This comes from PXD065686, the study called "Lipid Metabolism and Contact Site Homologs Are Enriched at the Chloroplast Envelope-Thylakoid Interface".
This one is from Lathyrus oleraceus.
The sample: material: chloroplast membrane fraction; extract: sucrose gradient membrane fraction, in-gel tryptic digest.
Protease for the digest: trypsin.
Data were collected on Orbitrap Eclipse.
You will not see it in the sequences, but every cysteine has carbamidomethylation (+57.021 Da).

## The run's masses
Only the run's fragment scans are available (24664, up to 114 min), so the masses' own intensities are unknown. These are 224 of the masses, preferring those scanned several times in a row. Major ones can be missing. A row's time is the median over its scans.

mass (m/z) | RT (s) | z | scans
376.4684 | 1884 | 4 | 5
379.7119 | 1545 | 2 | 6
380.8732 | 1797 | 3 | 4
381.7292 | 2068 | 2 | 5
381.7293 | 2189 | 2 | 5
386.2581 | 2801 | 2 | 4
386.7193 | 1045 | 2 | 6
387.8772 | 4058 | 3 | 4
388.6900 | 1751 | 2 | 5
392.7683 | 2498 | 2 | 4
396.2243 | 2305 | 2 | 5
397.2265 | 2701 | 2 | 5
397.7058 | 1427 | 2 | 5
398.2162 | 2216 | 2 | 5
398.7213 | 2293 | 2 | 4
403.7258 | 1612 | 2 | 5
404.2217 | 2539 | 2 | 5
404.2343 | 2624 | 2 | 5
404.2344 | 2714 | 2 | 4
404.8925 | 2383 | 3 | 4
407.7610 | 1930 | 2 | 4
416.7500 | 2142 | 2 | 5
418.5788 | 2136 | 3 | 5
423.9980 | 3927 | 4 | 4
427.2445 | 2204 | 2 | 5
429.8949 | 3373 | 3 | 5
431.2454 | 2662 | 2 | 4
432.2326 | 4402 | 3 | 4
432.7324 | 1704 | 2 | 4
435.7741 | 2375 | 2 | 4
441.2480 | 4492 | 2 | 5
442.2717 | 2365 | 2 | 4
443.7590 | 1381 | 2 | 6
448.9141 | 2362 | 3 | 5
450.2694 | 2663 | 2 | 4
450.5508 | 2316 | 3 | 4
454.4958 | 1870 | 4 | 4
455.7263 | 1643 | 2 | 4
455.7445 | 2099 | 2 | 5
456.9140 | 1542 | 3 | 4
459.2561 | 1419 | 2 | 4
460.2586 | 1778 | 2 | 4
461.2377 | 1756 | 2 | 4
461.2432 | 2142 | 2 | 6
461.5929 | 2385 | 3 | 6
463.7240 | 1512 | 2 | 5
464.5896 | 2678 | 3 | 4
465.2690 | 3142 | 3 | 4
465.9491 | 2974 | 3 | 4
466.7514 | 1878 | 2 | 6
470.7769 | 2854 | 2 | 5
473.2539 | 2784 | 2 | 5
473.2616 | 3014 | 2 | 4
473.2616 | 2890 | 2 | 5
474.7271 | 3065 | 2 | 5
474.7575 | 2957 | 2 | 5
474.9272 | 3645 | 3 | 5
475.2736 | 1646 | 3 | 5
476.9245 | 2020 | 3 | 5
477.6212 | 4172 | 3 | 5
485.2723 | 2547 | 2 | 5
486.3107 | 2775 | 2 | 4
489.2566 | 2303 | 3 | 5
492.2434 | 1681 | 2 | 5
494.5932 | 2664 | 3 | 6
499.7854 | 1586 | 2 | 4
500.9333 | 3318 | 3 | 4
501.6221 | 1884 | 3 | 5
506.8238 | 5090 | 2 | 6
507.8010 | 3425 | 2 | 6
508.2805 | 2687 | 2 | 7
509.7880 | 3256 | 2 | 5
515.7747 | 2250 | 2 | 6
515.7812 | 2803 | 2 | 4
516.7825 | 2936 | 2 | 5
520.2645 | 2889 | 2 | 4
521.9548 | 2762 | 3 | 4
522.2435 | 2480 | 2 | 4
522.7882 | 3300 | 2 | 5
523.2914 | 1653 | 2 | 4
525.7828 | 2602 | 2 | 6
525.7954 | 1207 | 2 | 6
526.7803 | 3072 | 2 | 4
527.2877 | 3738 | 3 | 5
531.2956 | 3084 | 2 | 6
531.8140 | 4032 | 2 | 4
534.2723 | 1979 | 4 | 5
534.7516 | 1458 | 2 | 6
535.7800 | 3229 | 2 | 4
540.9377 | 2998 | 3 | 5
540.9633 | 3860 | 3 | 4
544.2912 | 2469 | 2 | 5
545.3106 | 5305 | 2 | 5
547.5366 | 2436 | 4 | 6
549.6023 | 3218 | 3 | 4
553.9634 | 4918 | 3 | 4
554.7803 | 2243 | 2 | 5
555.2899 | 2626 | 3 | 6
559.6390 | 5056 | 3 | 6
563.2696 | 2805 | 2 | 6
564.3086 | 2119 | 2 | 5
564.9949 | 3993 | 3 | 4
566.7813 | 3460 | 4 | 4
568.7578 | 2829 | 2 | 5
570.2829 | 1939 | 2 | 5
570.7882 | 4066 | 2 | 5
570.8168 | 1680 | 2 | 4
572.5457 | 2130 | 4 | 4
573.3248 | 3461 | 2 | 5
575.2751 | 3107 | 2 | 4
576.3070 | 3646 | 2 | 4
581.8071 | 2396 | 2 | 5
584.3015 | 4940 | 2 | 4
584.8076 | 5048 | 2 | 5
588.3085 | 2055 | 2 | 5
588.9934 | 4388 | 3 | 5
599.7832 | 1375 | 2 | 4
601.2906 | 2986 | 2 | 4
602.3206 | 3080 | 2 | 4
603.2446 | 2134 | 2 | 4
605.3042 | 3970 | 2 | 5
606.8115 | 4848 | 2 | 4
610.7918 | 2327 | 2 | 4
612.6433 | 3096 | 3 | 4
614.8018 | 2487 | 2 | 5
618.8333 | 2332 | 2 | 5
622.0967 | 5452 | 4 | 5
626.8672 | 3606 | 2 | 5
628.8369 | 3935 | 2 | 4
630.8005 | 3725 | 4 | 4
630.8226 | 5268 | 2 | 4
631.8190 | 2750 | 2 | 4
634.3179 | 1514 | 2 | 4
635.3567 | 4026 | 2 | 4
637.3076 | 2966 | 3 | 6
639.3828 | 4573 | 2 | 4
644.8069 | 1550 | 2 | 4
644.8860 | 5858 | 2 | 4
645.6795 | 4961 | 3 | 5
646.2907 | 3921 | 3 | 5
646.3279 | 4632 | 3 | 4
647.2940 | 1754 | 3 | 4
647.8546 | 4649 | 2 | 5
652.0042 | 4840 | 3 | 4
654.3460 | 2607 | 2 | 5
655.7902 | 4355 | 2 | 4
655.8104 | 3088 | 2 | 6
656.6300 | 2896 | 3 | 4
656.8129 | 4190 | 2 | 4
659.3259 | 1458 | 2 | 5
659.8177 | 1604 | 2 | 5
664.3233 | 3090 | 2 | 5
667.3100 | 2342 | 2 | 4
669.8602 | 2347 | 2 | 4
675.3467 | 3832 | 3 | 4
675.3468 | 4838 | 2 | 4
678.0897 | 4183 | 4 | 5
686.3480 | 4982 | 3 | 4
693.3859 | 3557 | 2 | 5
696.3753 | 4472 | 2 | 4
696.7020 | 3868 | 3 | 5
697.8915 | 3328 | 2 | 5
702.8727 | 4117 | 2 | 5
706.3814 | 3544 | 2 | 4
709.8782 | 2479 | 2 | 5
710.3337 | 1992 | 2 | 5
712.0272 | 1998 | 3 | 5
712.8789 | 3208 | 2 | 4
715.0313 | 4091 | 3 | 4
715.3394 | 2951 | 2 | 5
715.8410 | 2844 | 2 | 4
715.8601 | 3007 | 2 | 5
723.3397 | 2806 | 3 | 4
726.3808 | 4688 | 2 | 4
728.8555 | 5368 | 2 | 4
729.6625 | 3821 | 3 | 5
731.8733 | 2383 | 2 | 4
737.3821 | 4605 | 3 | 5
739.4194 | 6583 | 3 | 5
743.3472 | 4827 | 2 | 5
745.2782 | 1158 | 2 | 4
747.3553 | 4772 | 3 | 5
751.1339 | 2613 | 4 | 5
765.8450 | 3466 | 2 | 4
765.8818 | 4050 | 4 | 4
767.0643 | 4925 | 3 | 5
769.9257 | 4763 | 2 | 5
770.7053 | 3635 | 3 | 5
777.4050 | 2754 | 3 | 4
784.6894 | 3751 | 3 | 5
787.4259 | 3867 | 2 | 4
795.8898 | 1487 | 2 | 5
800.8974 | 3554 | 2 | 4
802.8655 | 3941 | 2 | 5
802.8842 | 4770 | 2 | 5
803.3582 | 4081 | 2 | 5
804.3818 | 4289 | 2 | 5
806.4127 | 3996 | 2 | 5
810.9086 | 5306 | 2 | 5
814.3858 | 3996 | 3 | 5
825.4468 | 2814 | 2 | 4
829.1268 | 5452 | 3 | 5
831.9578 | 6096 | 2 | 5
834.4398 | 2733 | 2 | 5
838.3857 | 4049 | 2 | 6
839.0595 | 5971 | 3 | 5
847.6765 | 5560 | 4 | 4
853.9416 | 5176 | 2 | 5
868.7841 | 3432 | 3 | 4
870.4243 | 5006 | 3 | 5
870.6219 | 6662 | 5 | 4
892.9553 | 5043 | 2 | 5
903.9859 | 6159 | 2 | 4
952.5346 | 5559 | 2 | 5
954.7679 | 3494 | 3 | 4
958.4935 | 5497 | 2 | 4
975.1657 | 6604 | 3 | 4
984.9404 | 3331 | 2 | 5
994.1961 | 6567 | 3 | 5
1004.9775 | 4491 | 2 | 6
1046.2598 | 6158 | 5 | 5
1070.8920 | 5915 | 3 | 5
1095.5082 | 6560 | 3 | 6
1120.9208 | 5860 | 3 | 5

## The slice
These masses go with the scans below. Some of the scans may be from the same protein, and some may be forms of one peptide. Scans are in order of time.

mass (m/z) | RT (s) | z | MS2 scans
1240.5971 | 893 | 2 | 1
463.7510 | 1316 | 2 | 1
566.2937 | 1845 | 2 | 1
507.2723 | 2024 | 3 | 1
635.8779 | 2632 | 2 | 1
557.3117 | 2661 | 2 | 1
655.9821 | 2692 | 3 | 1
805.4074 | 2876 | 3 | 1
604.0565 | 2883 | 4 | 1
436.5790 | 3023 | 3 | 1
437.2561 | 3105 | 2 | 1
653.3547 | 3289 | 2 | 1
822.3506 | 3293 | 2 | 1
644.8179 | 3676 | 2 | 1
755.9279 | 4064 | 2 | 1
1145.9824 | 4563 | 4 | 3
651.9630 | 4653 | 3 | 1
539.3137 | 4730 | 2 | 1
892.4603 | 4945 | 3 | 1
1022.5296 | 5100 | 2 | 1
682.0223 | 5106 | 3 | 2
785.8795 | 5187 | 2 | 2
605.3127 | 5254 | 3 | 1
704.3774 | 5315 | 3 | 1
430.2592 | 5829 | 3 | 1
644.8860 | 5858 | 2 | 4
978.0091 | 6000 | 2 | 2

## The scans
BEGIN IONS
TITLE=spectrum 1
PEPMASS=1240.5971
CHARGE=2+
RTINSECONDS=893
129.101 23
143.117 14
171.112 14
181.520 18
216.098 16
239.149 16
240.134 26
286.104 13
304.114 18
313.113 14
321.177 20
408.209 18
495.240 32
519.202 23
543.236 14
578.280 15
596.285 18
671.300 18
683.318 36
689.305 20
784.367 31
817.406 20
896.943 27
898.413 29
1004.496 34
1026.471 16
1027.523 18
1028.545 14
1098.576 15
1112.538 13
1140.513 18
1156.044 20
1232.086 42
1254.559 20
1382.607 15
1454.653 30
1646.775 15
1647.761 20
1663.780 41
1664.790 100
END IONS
Peaks accounted for:
  321.177 y3 +SSK
  408.209 y4 +S
  495.240 y5 +S
  596.285 y6 +T
  683.318 y7 +S
  784.367 y8 +T
  898.413 y9 +N
  1026.471 y10 +Q
  1140.513 y11 +N
  1254.559 y12 +N
  1382.607 y13 +Q
  1663.780 y16 +PLA
  171.112 b2 +AV
  689.305 b7
  817.406 b8 +K
  1027.523 b10 +PL
  1098.576 b11 +A
  129.101 y1-H2O
  578.280 y6-H2O
  1646.775 y16-NH3
  240.134 b3-H2O
  543.236 b6-H2O
  671.300 b7-H2O
  143.117 a2
  1232.086 p-NH3 2+
  216.098 internal-SQ
  286.104 internal-STD-H2O
  304.114 internal-STD
Rank 1: AVSTDSQKPLAQNNQNTSTSSSSK (99%)
Protein: NAD(P)-binding domain-containing protein (KIW84_022209, A0A9D4YBX7)

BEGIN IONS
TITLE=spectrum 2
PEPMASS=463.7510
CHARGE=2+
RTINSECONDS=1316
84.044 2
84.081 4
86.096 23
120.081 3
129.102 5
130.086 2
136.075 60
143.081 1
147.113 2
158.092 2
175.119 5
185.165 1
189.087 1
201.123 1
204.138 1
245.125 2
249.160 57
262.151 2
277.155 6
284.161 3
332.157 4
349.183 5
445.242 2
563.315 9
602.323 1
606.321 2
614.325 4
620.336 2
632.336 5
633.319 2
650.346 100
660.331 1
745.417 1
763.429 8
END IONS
Peaks accounted for:
  175.119 y1 +R
  262.151 y2 +S
  349.183 y3 +S
  563.315 y5 +TL
  650.346 y6 +S
  763.429 y7 +I
  277.155 b2 +YI
  158.092 y1-NH3
  245.125 y2-NH3
  332.157 y3-NH3
  445.242 y4-NH3
  632.336 y6-H2O
  633.319 y6-NH3
  745.417 y7-H2O
  249.160 a2
  189.087 internal-ST
  201.123 internal-IS
  86.096 Imm-L/I
  136.075 Imm-Y
Rank 1: YISTLSSR (99%)
Protein: DYW domain-containing protein (KIW84_022036, A0A9D4Y9F2)

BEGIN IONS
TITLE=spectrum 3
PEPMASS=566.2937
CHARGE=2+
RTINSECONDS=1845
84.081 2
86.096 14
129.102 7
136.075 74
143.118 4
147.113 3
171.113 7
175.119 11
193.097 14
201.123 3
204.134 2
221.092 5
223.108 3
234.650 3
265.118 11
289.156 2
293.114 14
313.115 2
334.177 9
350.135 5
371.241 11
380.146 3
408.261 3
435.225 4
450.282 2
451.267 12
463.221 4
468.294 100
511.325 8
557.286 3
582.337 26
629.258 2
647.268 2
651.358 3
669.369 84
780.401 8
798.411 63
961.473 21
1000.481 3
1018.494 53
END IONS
Peaks accounted for:
  175.119 y1 +R
  371.241 y3 +PV
  468.294 y4 +P
  582.337 y5 +N
  669.369 y6 +S
  798.411 y7 +E
  961.473 y8 +Y
  1018.494 y9 +G
  171.113 b2 +LG
  334.177 b3 +Y
  463.221 b4 +E
  450.282 y4-H2O
  451.267 y4-NH3
  651.358 y6-H2O
  780.401 y7-H2O
  1000.481 y9-H2O
  647.268 b6-NH3
  143.118 a2
  435.225 a4
  557.286 p-H2O 2+
  193.097 internal-GY-CO
  221.092 internal-GY
  265.118 internal-YE-CO
  293.114 internal-YE
  350.135 internal-GYE
  380.146 internal-YES
  86.096 Imm-L/I
  136.075 Imm-Y
Rank 1: LGYESNPPVR (99%)
Protein: DYW domain-containing protein (KIW84_022036, A0A9D4Y9F2)

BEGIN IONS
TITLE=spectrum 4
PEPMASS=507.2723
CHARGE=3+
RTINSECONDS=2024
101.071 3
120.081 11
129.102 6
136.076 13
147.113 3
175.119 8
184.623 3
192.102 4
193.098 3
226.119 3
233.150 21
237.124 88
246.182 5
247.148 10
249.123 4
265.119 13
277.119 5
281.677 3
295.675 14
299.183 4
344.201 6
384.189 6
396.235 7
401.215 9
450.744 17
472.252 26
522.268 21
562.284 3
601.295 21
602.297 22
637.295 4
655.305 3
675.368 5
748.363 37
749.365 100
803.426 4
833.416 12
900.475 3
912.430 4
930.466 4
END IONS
Peaks accounted for:
  175.119 y1 +R
  522.268 y4 +PYS
  637.295 y5 +D
  833.416 y7 +PV
  930.466 y8 +P
  299.183 b3 +AAR
  396.235 b4 +P
  247.148 b5 2+ +P
  295.675 b6 2+ +P
  344.201 b7 2+ +P
  136.076 Imm-Y
Rank 1: AARPPPPPVDPYSR (99%)
Protein: Dolichyl-diphosphooligosaccharide--protein glycosyltransferase subunit 2 (KIW84_061480, A0A9D5A592)
Looks chimeric with: IPQISNDVK (2+, m/z 507.29): y1 147.113, y2 246.182, y5 562.284, y6 675.368, y7 803.426, y8 900.475

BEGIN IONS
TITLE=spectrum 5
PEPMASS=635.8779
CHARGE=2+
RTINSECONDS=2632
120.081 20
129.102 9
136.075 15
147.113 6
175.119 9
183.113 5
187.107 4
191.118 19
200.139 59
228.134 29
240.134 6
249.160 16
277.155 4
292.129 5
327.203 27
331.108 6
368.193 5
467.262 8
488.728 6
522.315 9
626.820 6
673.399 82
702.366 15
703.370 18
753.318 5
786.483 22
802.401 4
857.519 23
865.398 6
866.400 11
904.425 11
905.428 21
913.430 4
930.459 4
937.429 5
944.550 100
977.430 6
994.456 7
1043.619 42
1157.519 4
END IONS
Peaks accounted for:
  175.119 y1 +R
  673.399 y6
  786.483 y7 +L
  857.519 y8 +A
  944.550 y9 +S
  1043.619 y10 +V
  522.315 y10 2+
  228.134 b2 +NL
  327.203 b3 +V
  467.262 b5-H2O
  200.139 a2
  187.107 internal-VS
Rank 1: NLVSALPSSVKR (99%)
Protein: NAD(P)-binding domain-containing protein (KIW84_022209, A0A9D4YBX7)

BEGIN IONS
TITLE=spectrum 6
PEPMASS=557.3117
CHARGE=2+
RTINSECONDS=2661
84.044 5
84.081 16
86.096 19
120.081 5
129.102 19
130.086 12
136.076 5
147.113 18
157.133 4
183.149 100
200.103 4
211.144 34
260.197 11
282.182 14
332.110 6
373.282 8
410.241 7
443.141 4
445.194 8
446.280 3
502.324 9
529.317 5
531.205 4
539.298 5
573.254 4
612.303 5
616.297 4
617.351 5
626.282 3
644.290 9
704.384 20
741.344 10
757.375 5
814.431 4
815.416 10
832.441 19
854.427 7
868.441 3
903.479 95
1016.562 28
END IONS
Peaks accounted for:
  147.113 y1 +K
  260.197 y2 +L
  373.282 y3 +L
  502.324 y4 +E
  617.351 y5 +D
  704.384 y6 +S
  832.441 y7 +Q
  903.479 y8 +A
  1016.562 y9 +L
  211.144 b2 +PL
  282.182 b3 +A
  410.241 b4 +Q
  612.303 b6 +SD
  741.344 b7 +E
  854.427 b8 +L
  129.102 y1-H2O
  130.086 y1-NH3
  814.431 y7-H2O
  815.416 y7-NH3
  183.149 a2
  200.103 internal-AQ
  332.110 internal-SDE
  445.194 internal-SDEL
  84.044 Imm-E-H2O
  84.081 Imm-K-NH3
  86.096 Imm-L/I
Rank 1: PLAQSDELLK (99%)
Protein: Protein RETICULATA-RELATED 1, chloroplastic (KIW84_056920, A0A9D5ALS9)

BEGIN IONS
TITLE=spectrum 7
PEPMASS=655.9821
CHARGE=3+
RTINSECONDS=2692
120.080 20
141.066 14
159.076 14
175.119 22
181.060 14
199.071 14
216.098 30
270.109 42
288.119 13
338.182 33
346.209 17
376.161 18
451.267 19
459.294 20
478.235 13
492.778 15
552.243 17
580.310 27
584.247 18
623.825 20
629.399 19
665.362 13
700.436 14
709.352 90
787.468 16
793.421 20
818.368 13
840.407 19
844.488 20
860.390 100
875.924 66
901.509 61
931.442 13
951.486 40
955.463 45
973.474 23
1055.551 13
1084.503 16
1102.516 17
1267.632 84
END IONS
Peaks accounted for:
  175.119 y1 +R
  665.362 y5
  793.421 y6 +Q
  1055.551 y8 +YV
  1267.632 y10 +PD
  840.407 y14 2+
  875.924 y15 2+ +A
  216.098 b2 +SQ
  931.442 y16-NH3 2+
  199.071 b2-NH3
  270.109 b3-NH3
Rank 1: SQASSTHPDYVQEVYVR (90%)
Protein: C3H1-type domain-containing protein (KIW84_065990, A0A9D5AD63)

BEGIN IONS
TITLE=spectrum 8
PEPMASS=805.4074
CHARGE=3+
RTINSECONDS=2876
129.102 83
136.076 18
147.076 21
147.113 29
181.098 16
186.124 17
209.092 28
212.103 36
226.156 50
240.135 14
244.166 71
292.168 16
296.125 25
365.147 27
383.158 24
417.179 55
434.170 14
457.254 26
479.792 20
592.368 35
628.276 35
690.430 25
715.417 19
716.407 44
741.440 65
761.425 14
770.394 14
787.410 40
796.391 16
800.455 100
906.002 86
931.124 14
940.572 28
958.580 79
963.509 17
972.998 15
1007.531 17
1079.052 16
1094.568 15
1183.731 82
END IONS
Peaks accounted for:
  147.113 y1 +K
  244.166 y2 +P
  958.580 y9
  479.792 y9 2+
  1183.731 y11 +PK
  592.368 y11 2+
  800.455 y15 2+
  906.002 y17 2+ +PN
  963.509 y18 2+ +D
  129.102 y1-H2O
  226.156 y2-H2O
  209.092 b2-H2O
  296.125 b3-H2O
  383.158 b4-H2O
  212.103 internal-PN
  292.168 internal-YK
  417.179 internal-PGFD
  628.276 internal-PNPGFD
  136.076 Imm-Y
Rank 1: EPSSSDPNPGFDPKPGVAVYKPK with an M+1 precursor (90%)
Protein: C3H1-type domain-containing protein (KIW84_065990, A0A9D5AD63)

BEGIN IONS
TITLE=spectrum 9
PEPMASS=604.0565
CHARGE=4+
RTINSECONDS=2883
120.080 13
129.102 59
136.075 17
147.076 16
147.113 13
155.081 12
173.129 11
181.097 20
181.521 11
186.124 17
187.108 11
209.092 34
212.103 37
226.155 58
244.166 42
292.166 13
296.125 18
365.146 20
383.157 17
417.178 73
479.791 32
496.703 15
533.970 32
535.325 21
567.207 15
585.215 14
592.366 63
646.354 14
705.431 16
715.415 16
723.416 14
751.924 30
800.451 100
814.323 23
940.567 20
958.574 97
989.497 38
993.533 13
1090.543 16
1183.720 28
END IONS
Peaks accounted for:
  147.113 y1 +K
  244.166 y2 +P
  535.325 y4 +YK
  705.431 y6 +AV
  958.574 y9 +PGV
  479.791 y9 2+
  1183.720 y11 +PK
  592.366 y11 2+
  723.416 y13 2+ +FD
  751.924 y14 2+ +G
  800.451 y15 2+ +P
  533.970 y15 3+
  814.323 b8
  129.102 y1-H2O
  226.155 y2-H2O
  209.092 b2-H2O
  296.125 b3-H2O
  383.157 b4-H2O
  585.215 b6-H2O
  155.081 internal-PG
  212.103 internal-PN
  292.166 internal-YK
  417.178 internal-PGFD
  120.080 Imm-F
  136.075 Imm-Y
Rank 1: EPSSSDPNPGFDPKPGVAVYKPK (90%)
Protein: C3H1-type domain-containing protein (KIW84_065990, A0A9D5AD63)

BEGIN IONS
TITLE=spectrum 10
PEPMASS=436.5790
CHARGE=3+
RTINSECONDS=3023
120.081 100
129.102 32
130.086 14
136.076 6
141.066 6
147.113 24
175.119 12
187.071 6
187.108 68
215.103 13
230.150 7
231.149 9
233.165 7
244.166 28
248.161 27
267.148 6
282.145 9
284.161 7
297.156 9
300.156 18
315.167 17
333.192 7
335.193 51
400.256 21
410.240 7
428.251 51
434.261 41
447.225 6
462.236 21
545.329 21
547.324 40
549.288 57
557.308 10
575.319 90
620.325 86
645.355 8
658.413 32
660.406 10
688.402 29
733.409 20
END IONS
Peaks accounted for:
  147.113 y1 +K
  248.161 y2 +T
  335.193 y3 +S
  434.261 y4 +V
  549.288 y5 +D
  620.325 y6 +A
  733.409 y7 +L
  315.167 b3 +KGE
  428.251 b4 +I
  575.319 b5 +F
  688.402 b6 +L
  129.102 y1-H2O
  130.086 y1-NH3
  230.150 y2-H2O
  297.156 b3-H2O
  410.240 b4-H2O
  557.308 b5-H2O
  400.256 a4
  547.324 a5
  660.406 a6
  187.071 internal-GE
  187.108 internal-VS
  215.103 internal-DV
  282.145 internal-GEI-H2O
  300.156 internal-GEI
  447.225 internal-GEIF
  120.081 Imm-F
Rank 1: KGEIFLADVSTK (99%)
Protein: Uncharacterized protein (KIW84_043896, A0A9D4XIS5)

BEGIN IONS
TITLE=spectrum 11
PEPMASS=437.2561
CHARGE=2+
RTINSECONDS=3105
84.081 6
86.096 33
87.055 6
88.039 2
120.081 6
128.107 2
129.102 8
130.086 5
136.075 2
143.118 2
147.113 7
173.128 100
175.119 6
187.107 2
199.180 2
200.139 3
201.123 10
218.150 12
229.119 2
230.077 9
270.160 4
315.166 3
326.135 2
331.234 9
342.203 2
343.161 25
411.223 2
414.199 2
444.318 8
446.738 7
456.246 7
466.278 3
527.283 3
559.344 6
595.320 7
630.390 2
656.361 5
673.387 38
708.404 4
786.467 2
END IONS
Peaks accounted for:
  147.113 y1 +K
  218.150 y2 +A
  331.234 y3 +L
  444.318 y4 +L
  559.344 y5 +D
  673.387 y6 +N
  786.467 y7 +L
  201.123 b2 +SL
  315.166 b3 +N
  656.361 b6 +DLL
  129.102 y1-H2O
  130.086 y1-NH3
  200.139 y2-H2O
  173.128 a2
  229.119 internal-DL
  230.077 internal-ND
  342.203 internal-DLL
  343.161 internal-LND
  456.246 internal-LNDL
  84.081 Imm-K-NH3
  86.096 Imm-L/I
  87.055 Imm-N
  88.039 Imm-D
Rank 1: SLNDLLAK (99%)
Protein: DYW domain-containing protein (KIW84_022036, A0A9D4Y9F2)

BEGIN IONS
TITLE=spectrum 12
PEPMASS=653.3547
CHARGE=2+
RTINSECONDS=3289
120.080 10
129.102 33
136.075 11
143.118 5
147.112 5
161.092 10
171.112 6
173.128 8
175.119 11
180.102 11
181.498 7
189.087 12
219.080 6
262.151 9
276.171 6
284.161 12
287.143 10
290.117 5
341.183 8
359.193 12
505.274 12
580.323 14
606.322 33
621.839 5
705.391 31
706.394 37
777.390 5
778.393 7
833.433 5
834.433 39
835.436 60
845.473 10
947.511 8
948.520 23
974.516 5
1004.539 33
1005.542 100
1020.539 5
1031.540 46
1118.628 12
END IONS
Peaks accounted for:
  175.119 y1 +R
  505.274 y5
  606.322 y6 +T
  705.391 y7 +V
  834.433 y8 +E
  947.511 y9 +L
  1004.539 y10 +G
  189.087 b2 +TS
  359.193 b4 +IG
  284.161 b3-H2O
  341.183 b4-H2O
  161.092 a2
Rank 1: TSIGLEVTSSGVR (99%)
Protein: Uncharacterized protein (KIW84_043896, A0A9D4XIS5)

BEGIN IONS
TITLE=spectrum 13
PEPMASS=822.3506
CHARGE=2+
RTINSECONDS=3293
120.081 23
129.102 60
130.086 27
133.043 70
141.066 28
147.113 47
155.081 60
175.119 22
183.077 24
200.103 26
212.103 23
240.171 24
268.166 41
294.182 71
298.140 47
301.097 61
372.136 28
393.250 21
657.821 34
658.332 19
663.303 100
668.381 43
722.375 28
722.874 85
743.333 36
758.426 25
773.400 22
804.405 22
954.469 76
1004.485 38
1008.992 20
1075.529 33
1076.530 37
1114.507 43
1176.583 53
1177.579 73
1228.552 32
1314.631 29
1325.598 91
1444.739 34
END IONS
Peaks accounted for:
  147.113 y1 +K
  294.182 y2 +F
  393.250 y3 +V
  668.381 y5 +FQ
  954.469 y8 +GND
  1114.507 y9 +C
  1228.552 y10 +N
  1325.598 y11 +P
  663.303 y11 2+
  129.102 y1-H2O
  130.086 y1-NH3
  141.066 b2-H2O
  301.097 b3-H2O
  372.136 internal-CPN
  120.081 Imm-F
  133.043 Imm-C(cam)
Rank 1: GTCPNCGNDFQVFK (99%)
Protein: Uncharacterized protein (KIW84_056913, A0A9D4WZK9)

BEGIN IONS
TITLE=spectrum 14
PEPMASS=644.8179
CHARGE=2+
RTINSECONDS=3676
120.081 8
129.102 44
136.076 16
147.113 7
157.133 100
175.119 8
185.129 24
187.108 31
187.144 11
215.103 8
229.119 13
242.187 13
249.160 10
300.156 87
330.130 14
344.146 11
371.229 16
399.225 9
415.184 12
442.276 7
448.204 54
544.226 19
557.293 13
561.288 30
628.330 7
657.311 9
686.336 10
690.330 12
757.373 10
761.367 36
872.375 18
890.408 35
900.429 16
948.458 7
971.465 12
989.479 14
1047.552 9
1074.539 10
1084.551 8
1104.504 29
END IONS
Peaks accounted for:
  448.204 y4
  561.288 y5 +I
  690.330 y6 +E
  761.367 y7 +A
  890.408 y8 +E
  989.479 y9 +V
  1104.504 y10 +D
  185.129 b2 +AI
  300.156 b3 +D
  399.225 b4 +V
  1084.551 b10
  971.465 y9-H2O
  157.133 a2
  371.229 a4
  187.108 internal-DV-CO
  215.103 internal-DV
  229.119 internal-ID
  242.187 internal-IK
  330.130 internal-EAE
  344.146 internal-DVE
  415.184 internal-DVEA
Rank 1: AIDVEAEIKDAD (99%)
Protein: Uncharacterized protein (KIW84_056913, A0A9D4WZK9)

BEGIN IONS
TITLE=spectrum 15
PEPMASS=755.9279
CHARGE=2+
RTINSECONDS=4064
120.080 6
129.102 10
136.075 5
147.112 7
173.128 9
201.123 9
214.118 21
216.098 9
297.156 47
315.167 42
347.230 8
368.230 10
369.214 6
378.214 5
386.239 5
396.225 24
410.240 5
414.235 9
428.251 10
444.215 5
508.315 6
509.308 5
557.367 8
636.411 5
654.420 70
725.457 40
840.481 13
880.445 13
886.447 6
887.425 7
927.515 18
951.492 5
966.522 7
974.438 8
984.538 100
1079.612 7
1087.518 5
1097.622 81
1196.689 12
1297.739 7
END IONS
Peaks accounted for:
  147.112 y1 +K
  347.230 y3 +TV
  557.367 y5 +PL
  654.420 y6 +P
  725.457 y7 +A
  840.481 y8 +D
  927.515 y9 +S
  984.538 y10 +G
  1097.622 y11 +L
  1196.689 y12 +V
  1297.739 y13 +T
  214.118 b2 +VN
  315.167 b3 +T
  414.235 b4 +V
  129.102 y1-H2O
  636.411 y6-H2O
  966.522 y10-H2O
  1079.612 y11-H2O
  297.156 b3-H2O
  396.225 b4-H2O
  509.308 b5-H2O
  386.239 a4
  173.128 internal-TV-CO
  201.123 internal-TV
  216.098 internal-NT
  428.251 internal-NTVL
  508.315 internal-PPLTV
Rank 1: VNTVLGSDAPPLTVK (99%)
Protein: Dolichyl-diphosphooligosaccharide--protein glycosyltransferase subunit 2 (KIW84_061480, A0A9D5A592)

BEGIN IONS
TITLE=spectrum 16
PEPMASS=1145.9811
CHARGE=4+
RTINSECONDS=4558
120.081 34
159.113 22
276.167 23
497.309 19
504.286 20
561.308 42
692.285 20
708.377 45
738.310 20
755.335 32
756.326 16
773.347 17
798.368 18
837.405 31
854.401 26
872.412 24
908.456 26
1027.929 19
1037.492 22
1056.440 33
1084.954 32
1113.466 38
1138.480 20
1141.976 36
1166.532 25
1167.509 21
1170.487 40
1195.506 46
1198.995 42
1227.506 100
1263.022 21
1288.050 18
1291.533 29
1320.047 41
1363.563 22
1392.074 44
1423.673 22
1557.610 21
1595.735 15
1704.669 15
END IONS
Peaks accounted for: -
Rank 1: not identified

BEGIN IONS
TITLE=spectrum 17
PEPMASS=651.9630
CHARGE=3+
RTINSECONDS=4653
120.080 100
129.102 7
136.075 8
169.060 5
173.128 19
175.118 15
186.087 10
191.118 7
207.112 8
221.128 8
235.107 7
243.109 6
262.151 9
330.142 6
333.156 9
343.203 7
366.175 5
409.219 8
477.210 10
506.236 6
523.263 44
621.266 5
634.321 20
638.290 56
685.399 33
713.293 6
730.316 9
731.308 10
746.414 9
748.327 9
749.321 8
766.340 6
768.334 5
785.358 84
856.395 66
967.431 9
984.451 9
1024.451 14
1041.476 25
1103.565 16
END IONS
Peaks accounted for:
  175.118 y1 +R
  262.151 y2 +S
  409.219 y3 +F
  523.263 y4 +N
  638.290 y5 +D
  785.358 y6 +F
  856.395 y7 +A
  984.451 y8 +Q
  1041.476 y9 +G
  235.107 b2 +FS
  477.210 b4 +NQ
  766.340 b7 +STT
  506.236 y4-NH3
  621.266 y5-NH3
  768.334 y6-NH3
  967.431 y8-NH3
  1024.451 y9-NH3
  748.327 b7-H2O
  207.112 a2
  186.087 internal-GQ
  243.109 internal-NQ
  330.142 internal-SNQ
  333.156 internal-FGQ
  120.080 Imm-F
Rank 1: FSNQSTTFGQAFDNFSR (99%)
Protein: Uncharacterized protein (KIW84_056913, A0A9D4WZK9)

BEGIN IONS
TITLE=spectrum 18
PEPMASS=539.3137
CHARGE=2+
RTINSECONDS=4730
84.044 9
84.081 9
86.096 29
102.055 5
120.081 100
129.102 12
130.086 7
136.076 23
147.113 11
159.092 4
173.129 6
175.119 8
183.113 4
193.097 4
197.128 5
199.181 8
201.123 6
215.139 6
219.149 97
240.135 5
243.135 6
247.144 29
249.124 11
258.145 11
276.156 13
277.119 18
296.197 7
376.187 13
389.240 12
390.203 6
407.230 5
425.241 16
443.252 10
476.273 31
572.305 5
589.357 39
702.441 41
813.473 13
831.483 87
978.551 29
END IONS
Peaks accounted for:
  147.113 y1 +K
  276.156 y2 +E
  389.240 y3 +I
  476.273 y4 +S
  589.357 y5 +L
  702.441 y6 +I
  831.483 y7 +E
  978.551 y8 +F
  247.144 b2 +VF
  376.187 b3 +E
  129.102 y1-H2O
  130.086 y1-NH3
  258.145 y2-H2O
  813.473 y7-H2O
  219.149 a2
  173.129 internal-LS-CO
  183.113 internal-LS-H2O
  201.123 internal-LS
  215.139 internal-EI-CO
  243.135 internal-EI
  249.124 internal-FE-CO
  277.119 internal-FE
  390.203 internal-FEI
  443.252 internal-EILS
  84.044 Imm-E-H2O
  84.081 Imm-K-NH3
  86.096 Imm-L/I
  102.055 Imm-E
  120.081 Imm-F
Rank 1: VFEILSIEK (99%)
Protein: Dolichyl-diphosphooligosaccharide--protein glycosyltransferase subunit 2 (KIW84_061480, A0A9D5A592)

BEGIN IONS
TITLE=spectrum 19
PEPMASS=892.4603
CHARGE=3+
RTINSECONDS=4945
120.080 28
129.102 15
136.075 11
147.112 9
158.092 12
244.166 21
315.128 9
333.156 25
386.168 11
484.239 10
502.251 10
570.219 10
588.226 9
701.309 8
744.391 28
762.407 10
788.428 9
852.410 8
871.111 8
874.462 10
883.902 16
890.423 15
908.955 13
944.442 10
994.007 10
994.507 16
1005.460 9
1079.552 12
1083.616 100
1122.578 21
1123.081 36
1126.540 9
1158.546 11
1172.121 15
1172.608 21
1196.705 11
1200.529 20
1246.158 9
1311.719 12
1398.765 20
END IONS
Peaks accounted for:
  147.112 y1 +K
  244.166 y2 +P
  890.423 y10
  1005.460 y11 +D
  852.410 y18 2+
  908.955 y19 2+ +L
  1122.578 y24 2+
  1172.121 y25 2+ +V
  333.156 b3 +NAF
  994.007 b21 2+
  129.102 y1-H2O
  158.092 a2
  120.080 Imm-F
  994.507 b21 2+ 13C
  1123.081 y24 2+ 13C
Rank 1: NAFVSGLGLLGIKQSNADGSGAESSAPK (90%)
Protein: Protein RETICULATA-RELATED 1, chloroplastic (KIW84_056920, A0A9D5ALS9)

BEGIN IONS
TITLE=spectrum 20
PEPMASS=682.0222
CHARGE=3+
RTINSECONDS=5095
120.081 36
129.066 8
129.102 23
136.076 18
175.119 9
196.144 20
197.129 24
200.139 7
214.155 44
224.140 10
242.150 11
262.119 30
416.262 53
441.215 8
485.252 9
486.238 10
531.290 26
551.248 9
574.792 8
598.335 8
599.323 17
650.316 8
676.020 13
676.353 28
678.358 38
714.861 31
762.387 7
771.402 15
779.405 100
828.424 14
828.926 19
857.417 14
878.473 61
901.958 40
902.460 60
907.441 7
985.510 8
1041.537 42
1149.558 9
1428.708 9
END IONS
Peaks accounted for:
  175.119 y1 +R
  416.262 y4 +GLA
  531.290 y5 +D
  678.358 y6 +F
  779.405 y7 +T
  878.473 y8 +V
  1041.537 y9 +Y
  1428.708 y13
  714.861 y13 2+
  771.402 y14 2+ +I
  828.424 y15 2+ +N
  901.958 y16 2+ +F
  242.150 b2 +QI
  224.140 b2-H2O
  485.252 b4-H2O
  486.238 b4-NH3
  598.335 b5-H2O
  599.323 b5-NH3
  857.417 b8-H2O
  985.510 b9-H2O
  1149.558 b10-NH3
  574.792 b10-H2O 2+
  214.155 a2
  676.020 p-H2O 3+
  676.353 p-NH3 3+
  262.119 internal-FN
  120.081 Imm-F
  136.076 Imm-Y
  828.926 y15 2+ 13C
  902.460 y16 2+ 13C
Rank 1: QIFNISGDKYVTFDGLAR (99%)
Protein: Chloroplast stem-loop binding protein of 41 kDa b (KIW84_030679, A0A9D4XT18)

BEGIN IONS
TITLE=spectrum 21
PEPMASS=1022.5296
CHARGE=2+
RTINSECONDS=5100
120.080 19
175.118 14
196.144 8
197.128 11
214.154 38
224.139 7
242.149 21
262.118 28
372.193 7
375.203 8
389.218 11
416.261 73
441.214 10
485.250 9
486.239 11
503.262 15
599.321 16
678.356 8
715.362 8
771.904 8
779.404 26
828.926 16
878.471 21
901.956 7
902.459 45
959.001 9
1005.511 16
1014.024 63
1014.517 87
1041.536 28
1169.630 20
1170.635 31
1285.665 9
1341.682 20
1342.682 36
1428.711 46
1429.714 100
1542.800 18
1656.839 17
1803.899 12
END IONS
The same neutral mass as scan 20, at another charge and at about the same time. The peaks in common include scan 20's y1, y4, y6, y7, y8, y9, y13 and y16 2+.
Peaks accounted for:
  175.118 y1 +R
  416.261 y4 +GLA
  678.356 y6 +FD
  779.404 y7 +T
  878.471 y8 +V
  1041.536 y9 +Y
  1169.630 y10 +K
  1341.682 y12 +GD
  1428.711 y13 +S
  901.956 y16 2+ +FNI
  242.149 b2 +QI
  389.218 b3 +F
  503.262 b4 +N
  224.139 b2-H2O
  372.193 b3-NH3
  485.250 b4-H2O
  486.239 b4-NH3
  599.321 b5-NH3
  214.154 a2
  262.118 internal-FN
  375.203 internal-IFN
  120.080 Imm-F
Rank 1: QIFNISGDKYVTFDGLAR (99%)
Protein: Chloroplast stem-loop binding protein of 41 kDa b (KIW84_030679, A0A9D4XT18)

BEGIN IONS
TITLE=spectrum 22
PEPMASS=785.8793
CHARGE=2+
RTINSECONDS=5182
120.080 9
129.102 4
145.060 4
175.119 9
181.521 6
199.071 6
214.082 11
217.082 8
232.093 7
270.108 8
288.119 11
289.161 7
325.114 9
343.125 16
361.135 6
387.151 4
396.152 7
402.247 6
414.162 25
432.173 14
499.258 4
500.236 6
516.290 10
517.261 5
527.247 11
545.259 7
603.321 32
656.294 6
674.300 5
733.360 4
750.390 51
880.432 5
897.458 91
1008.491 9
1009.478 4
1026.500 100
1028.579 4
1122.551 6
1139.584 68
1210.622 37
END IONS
Peaks accounted for:
  175.119 y1 +R
  289.161 y2 +N
  402.247 y3 +L
  516.290 y4 +N
  603.321 y5 +S
  750.390 y6 +F
  897.458 y7 +F
  1026.500 y8 +E
  1139.584 y9 +L
  1210.622 y10 +A
  145.060 b2 +SG
  232.093 b3 +S
  361.135 b4 +E
  432.173 b5 +A
  545.259 b6 +L
  674.300 b7 +E
  499.258 y4-NH3
  733.360 y6-NH3
  880.432 y7-NH3
  1008.491 y8-H2O
  1009.478 y8-NH3
  1122.551 y9-NH3
  214.082 b3-H2O
  343.125 b4-H2O
  414.162 b5-H2O
  527.247 b6-H2O
  656.294 b7-H2O
  517.261 a6
  199.071 internal-SE-H2O
  217.082 internal-SE
  270.108 internal-SEA-H2O
  288.119 internal-SEA
  120.080 Imm-F
Rank 1: SGSEALEFFSNLNR (99%)
Protein: DYW domain-containing protein (KIW84_022036, A0A9D4Y9F2)

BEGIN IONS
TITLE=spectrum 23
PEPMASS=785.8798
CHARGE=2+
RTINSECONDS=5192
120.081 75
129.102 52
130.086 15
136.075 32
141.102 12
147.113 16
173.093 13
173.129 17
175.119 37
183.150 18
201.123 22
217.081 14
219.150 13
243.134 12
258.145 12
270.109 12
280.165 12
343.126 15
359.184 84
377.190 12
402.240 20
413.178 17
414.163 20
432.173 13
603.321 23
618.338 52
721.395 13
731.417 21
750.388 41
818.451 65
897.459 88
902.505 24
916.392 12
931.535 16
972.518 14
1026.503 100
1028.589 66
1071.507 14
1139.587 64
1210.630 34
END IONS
The same precursor as scan 22 and at about the same time. The peaks in common include that scan's b5, y1, y5, y6, y7, y8, y9 and y10.
Peaks accounted for:
  175.119 y1 +R
  603.321 y5
  750.388 y6 +F
  897.459 y7 +F
  1026.503 y8 +E
  1139.587 y9 +L
  1210.630 y10 +A
  432.173 b5
  343.126 b4-H2O
  414.163 b5-H2O
  217.081 internal-SE
  243.134 internal-LE
  120.081 Imm-F
Rank 1: SGSEALEFFSNLNR (99%)
Protein: DYW domain-containing protein (KIW84_022036, A0A9D4Y9F2)

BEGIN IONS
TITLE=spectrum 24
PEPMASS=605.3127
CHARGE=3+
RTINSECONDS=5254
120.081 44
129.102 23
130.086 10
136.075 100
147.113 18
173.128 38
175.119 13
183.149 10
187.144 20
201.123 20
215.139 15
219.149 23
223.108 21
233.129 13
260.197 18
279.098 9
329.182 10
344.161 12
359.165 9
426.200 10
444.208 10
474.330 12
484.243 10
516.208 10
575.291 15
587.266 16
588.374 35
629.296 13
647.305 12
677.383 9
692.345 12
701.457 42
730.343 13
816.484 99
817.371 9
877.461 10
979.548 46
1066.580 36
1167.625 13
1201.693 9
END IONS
Peaks accounted for:
  147.113 y1 +K
  260.197 y2 +L
  187.144 y3 2+ +L
  474.330 y4 +T
  588.374 y5 +N
  701.457 y6 +L
  816.484 y7 +D
  979.548 y8 +Y
  1066.580 y9 +S
  1167.625 y10 +T
  215.139 b2 +LT
  484.243 b5 +DGP
  647.305 b6 +Y
  129.102 y1-H2O
  130.086 y1-NH3
  629.296 b6-H2O
  730.343 b7-H2O
  817.371 b8-H2O
  279.098 internal-YD
  329.182 internal-LNT
  444.208 internal-DLNT
  136.075 Imm-Y
Rank 1: LTDGPYTSYDLNTLLK (99%)
Protein: NAD(P)-binding domain-containing protein (KIW84_022209, A0A9D4YBX7)

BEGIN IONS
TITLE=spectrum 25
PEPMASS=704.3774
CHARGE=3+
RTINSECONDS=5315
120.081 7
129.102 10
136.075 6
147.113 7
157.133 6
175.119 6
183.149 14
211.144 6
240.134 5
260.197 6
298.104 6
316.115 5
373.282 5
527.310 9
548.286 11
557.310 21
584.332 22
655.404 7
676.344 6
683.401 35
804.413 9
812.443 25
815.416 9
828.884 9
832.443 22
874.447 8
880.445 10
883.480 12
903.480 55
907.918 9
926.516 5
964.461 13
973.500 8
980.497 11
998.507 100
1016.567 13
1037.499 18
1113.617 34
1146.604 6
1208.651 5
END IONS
Relative to scan 6, the neutral mass is about 997.50 Da heavier. The peaks in common include that scan's y1, y2, y3, y7, y8 and y9. Moved by the same mass: that scan's b2 to 1208.651 (b11 here).
Peaks accounted for:
  147.113 y1 +K
  260.197 y2 +L
  373.282 y3 +L
  832.443 y7
  903.480 y8 +A
  1016.567 y9 +L
  1113.617 y10 +P
  557.310 y10 2+
  527.310 b4
  584.332 b5 +G
  683.401 b6 +V
  812.443 b7 +E
  883.480 b8 +A
  998.507 b9 +D
  548.286 b10 2+ +P
  1208.651 b11 +L
  129.102 y1-H2O
  815.416 y7-NH3
  980.497 b9-H2O
  655.404 a6
  183.149 internal-PL-CO
  211.144 internal-PL
  298.104 internal-EAD-H2O
  316.115 internal-EAD
Rank 1: RAWLGVEADPLAQSDELLK (99%)
Protein: Protein RETICULATA-RELATED 1, chloroplastic (KIW84_056920, A0A9D5ALS9)

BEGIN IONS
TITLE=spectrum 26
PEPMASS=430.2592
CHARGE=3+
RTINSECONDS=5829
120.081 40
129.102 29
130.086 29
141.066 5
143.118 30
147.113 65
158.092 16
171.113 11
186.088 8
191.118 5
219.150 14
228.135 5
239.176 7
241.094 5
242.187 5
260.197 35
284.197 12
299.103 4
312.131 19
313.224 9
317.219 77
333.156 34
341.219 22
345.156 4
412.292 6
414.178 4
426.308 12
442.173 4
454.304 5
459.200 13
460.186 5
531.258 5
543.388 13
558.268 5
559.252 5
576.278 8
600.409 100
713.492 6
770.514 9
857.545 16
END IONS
Peaks accounted for:
  147.113 y1 +K
  260.197 y2 +I
  317.219 y3 +G
  543.388 y5 +LL
  600.409 y6 +G
  713.492 y7 +L
  770.514 y8 +G
  857.545 y9 +S
  186.088 b2 +NA
  333.156 b3 +F
  576.278 b6 +VSG
  129.102 y1-H2O
  130.086 y1-NH3
  242.187 y2-H2O
  412.292 y4-H2O
  558.268 b6-H2O
  559.252 b6-NH3
  158.092 a2
  143.118 internal-GL-CO
  171.113 internal-GL
  228.135 internal-GLG
  284.197 internal-LGL
  341.219 internal-GLGL
  120.081 Imm-F
Rank 1: NAFVSGLGLLGIK (99%)
Protein: Protein RETICULATA-RELATED 1, chloroplastic (KIW84_056920, A0A9D5ALS9)

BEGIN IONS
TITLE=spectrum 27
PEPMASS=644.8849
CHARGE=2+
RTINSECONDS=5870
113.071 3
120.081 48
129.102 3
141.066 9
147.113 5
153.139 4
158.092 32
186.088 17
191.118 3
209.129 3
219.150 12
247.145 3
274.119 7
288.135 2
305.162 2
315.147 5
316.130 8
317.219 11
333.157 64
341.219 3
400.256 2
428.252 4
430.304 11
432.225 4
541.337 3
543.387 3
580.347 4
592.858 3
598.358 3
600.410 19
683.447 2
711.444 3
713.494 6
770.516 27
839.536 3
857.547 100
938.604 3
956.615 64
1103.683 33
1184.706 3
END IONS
The same neutral mass as scan 26, in a different charge state. Recurring here: that scan's b3, y1, y3, y5, y6, y7, y8 and y9.
Peaks accounted for:
  147.113 y1 +K
  317.219 y3 +GI
  430.304 y4 +L
  543.387 y5 +L
  600.410 y6 +G
  713.494 y7 +L
  770.516 y8 +G
  857.547 y9 +S
  956.615 y10 +V
  1103.683 y11 +F
  186.088 b2 +NA
  333.157 b3 +F
  432.225 b4 +V
  129.102 y1-H2O
  839.536 y9-H2O
  938.604 y10-H2O
  315.147 b3-H2O
  316.130 b3-NH3
  158.092 a2
  305.162 a3
  219.150 internal-FV-CO
  247.145 internal-FV
  341.219 internal-GLGL
  120.081 Imm-F
Rank 1: NAFVSGLGLLGIK (99%)
Protein: Protein RETICULATA-RELATED 1, chloroplastic (KIW84_056920, A0A9D5ALS9)

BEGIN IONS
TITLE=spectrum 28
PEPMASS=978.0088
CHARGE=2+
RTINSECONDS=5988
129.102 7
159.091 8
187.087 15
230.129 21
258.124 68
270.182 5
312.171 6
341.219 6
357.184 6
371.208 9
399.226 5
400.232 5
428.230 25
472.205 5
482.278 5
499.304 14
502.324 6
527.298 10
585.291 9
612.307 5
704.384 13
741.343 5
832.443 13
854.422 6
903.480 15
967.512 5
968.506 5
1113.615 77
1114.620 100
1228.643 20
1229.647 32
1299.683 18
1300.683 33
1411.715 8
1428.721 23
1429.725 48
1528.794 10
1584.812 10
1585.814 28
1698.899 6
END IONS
Against scan 25, this peptide measures about 156.11 Da lighter. Recurring here: scan 25's y7, y8 and y10. Shifted by that mass: that scan's b4 to 371.208 (b3 here), b5 to 428.230 (b4 here), b6 to 527.298 (b5 here).
Peaks accounted for:
  502.324 y4
  704.384 y6 +SD
  832.443 y7 +Q
  903.480 y8 +A
  1113.615 y10 +PL
  1228.643 y11 +D
  1299.683 y12 +A
  1428.721 y13 +E
  1584.812 y15 +GV
  258.124 b2 +AW
  371.208 b3 +L
  428.230 b4 +G
  527.298 b5 +V
  129.102 y1-H2O
  230.129 a2
  400.232 a4
  499.304 a5
  270.182 internal-LGV
  399.226 internal-LGVE
  159.091 Imm-W
  1114.620 y10 13C
Rank 1: AWLGVEADPLAQSDELLK (99%)
Protein: Protein RETICULATA-RELATED 1, chloroplastic (KIW84_056920, A0A9D5ALS9)

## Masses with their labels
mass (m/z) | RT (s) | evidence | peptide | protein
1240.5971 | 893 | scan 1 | AVSTDSQKPLAQNNQNTSTSSSSK | NAD(P)-binding domain-containing protein (A0A9D4YBX7)
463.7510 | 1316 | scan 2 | YISTLSSR | DYW domain-containing protein (A0A9D4Y9F2)
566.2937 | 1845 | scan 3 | LGYESNPPVR | DYW domain-containing protein (A0A9D4Y9F2)
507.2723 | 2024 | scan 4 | AARPPPPPVDPYSR | Dolichyl-diphosphooligosaccharide--protein glycosyltransferase subunit 2 (A0A9D5A592)
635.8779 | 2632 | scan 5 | NLVSALPSSVKR | NAD(P)-binding domain-containing protein (A0A9D4YBX7)
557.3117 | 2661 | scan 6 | PLAQSDELLK | Protein RETICULATA-RELATED 1, chloroplastic (A0A9D5ALS9)
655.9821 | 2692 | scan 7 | SQASSTHPDYVQEVYVR | C3H1-type domain-containing protein (A0A9D5AD63)
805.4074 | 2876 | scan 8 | EPSSSDPNPGFDPKPGVAVYKPK with an M+1 precursor | C3H1-type domain-containing protein (A0A9D5AD63)
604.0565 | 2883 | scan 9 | EPSSSDPNPGFDPKPGVAVYKPK | C3H1-type domain-containing protein (A0A9D5AD63)
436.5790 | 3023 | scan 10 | KGEIFLADVSTK | Uncharacterized protein (A0A9D4XIS5)
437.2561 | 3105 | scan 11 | SLNDLLAK | DYW domain-containing protein (A0A9D4Y9F2)
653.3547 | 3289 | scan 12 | TSIGLEVTSSGVR | Uncharacterized protein (A0A9D4XIS5)
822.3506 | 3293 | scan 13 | GTCPNCGNDFQVFK | Uncharacterized protein (A0A9D4WZK9)
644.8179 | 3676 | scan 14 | AIDVEAEIKDAD | Uncharacterized protein (A0A9D4WZK9)
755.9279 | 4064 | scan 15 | VNTVLGSDAPPLTVK | Dolichyl-diphosphooligosaccharide--protein glycosyltransferase subunit 2 (A0A9D5A592)
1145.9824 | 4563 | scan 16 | unknown | -
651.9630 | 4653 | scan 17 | FSNQSTTFGQAFDNFSR | Uncharacterized protein (A0A9D4WZK9)
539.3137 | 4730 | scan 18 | VFEILSIEK | Dolichyl-diphosphooligosaccharide--protein glycosyltransferase subunit 2 (A0A9D5A592)
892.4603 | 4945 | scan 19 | NAFVSGLGLLGIKQSNADGSGAESSAPK | Protein RETICULATA-RELATED 1, chloroplastic (A0A9D5ALS9)
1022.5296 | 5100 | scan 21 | QIFNISGDKYVTFDGLAR | Chloroplast stem-loop binding protein of 41 kDa b (A0A9D4XT18)
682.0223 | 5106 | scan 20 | QIFNISGDKYVTFDGLAR | Chloroplast stem-loop binding protein of 41 kDa b (A0A9D4XT18)
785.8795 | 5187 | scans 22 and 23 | SGSEALEFFSNLNR | DYW domain-containing protein (A0A9D4Y9F2)
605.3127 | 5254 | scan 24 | LTDGPYTSYDLNTLLK | NAD(P)-binding domain-containing protein (A0A9D4YBX7)
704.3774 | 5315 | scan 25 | RAWLGVEADPLAQSDELLK | Protein RETICULATA-RELATED 1, chloroplastic (A0A9D5ALS9)
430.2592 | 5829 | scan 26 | NAFVSGLGLLGIK | Protein RETICULATA-RELATED 1, chloroplastic (A0A9D5ALS9)
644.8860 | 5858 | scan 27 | NAFVSGLGLLGIK | Protein RETICULATA-RELATED 1, chloroplastic (A0A9D5ALS9)
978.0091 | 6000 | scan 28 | AWLGVEADPLAQSDELLK | Protein RETICULATA-RELATED 1, chloroplastic (A0A9D5ALS9)

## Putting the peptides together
- Scans 1, 5 and 24: 3 peptides of NAD(P)-binding domain-containing protein (KIW84_022209, A0A9D4YBX7). These scans cover residues 55-78, 180-191 and 242-257 of its 328 residues.
- Scans 2, 3, 11, 22 and 23: 4 peptides of DYW domain-containing protein (KIW84_022036, A0A9D4Y9F2). These scans cover residues 311-320, 374-387, 662-669 and 734-741 of its 768 residues.
- Scans 4, 15 and 18: 3 peptides of Dolichyl-diphosphooligosaccharide--protein glycosyltransferase subunit 2 (KIW84_061480, A0A9D5A592). These scans cover residues 54-62, 330-344 and 556-569 of its 688 residues.
- Scans 6, 19, 25, 26, 27 and 28: 5 peptides of Protein RETICULATA-RELATED 1, chloroplastic (KIW84_056920, A0A9D5ALS9). These scans cover residues 443-461 and 483-510 of its 526 residues.
- Scans 7, 8 and 9: 2 peptides of C3H1-type domain-containing protein (KIW84_065990, A0A9D5AD63). These scans cover residues 43-65 and 288-304 of its 424 residues.
- Scans 10 and 12: 2 peptides of Uncharacterized protein (KIW84_043896, A0A9D4XIS5). These scans cover residues 35-59 of its 276 residues.
- Scans 13, 14 and 17: 3 peptides of Uncharacterized protein (KIW84_056913, A0A9D4WZK9). These scans cover residues 162-175, 206-222 and 232-243 of its 243 residues.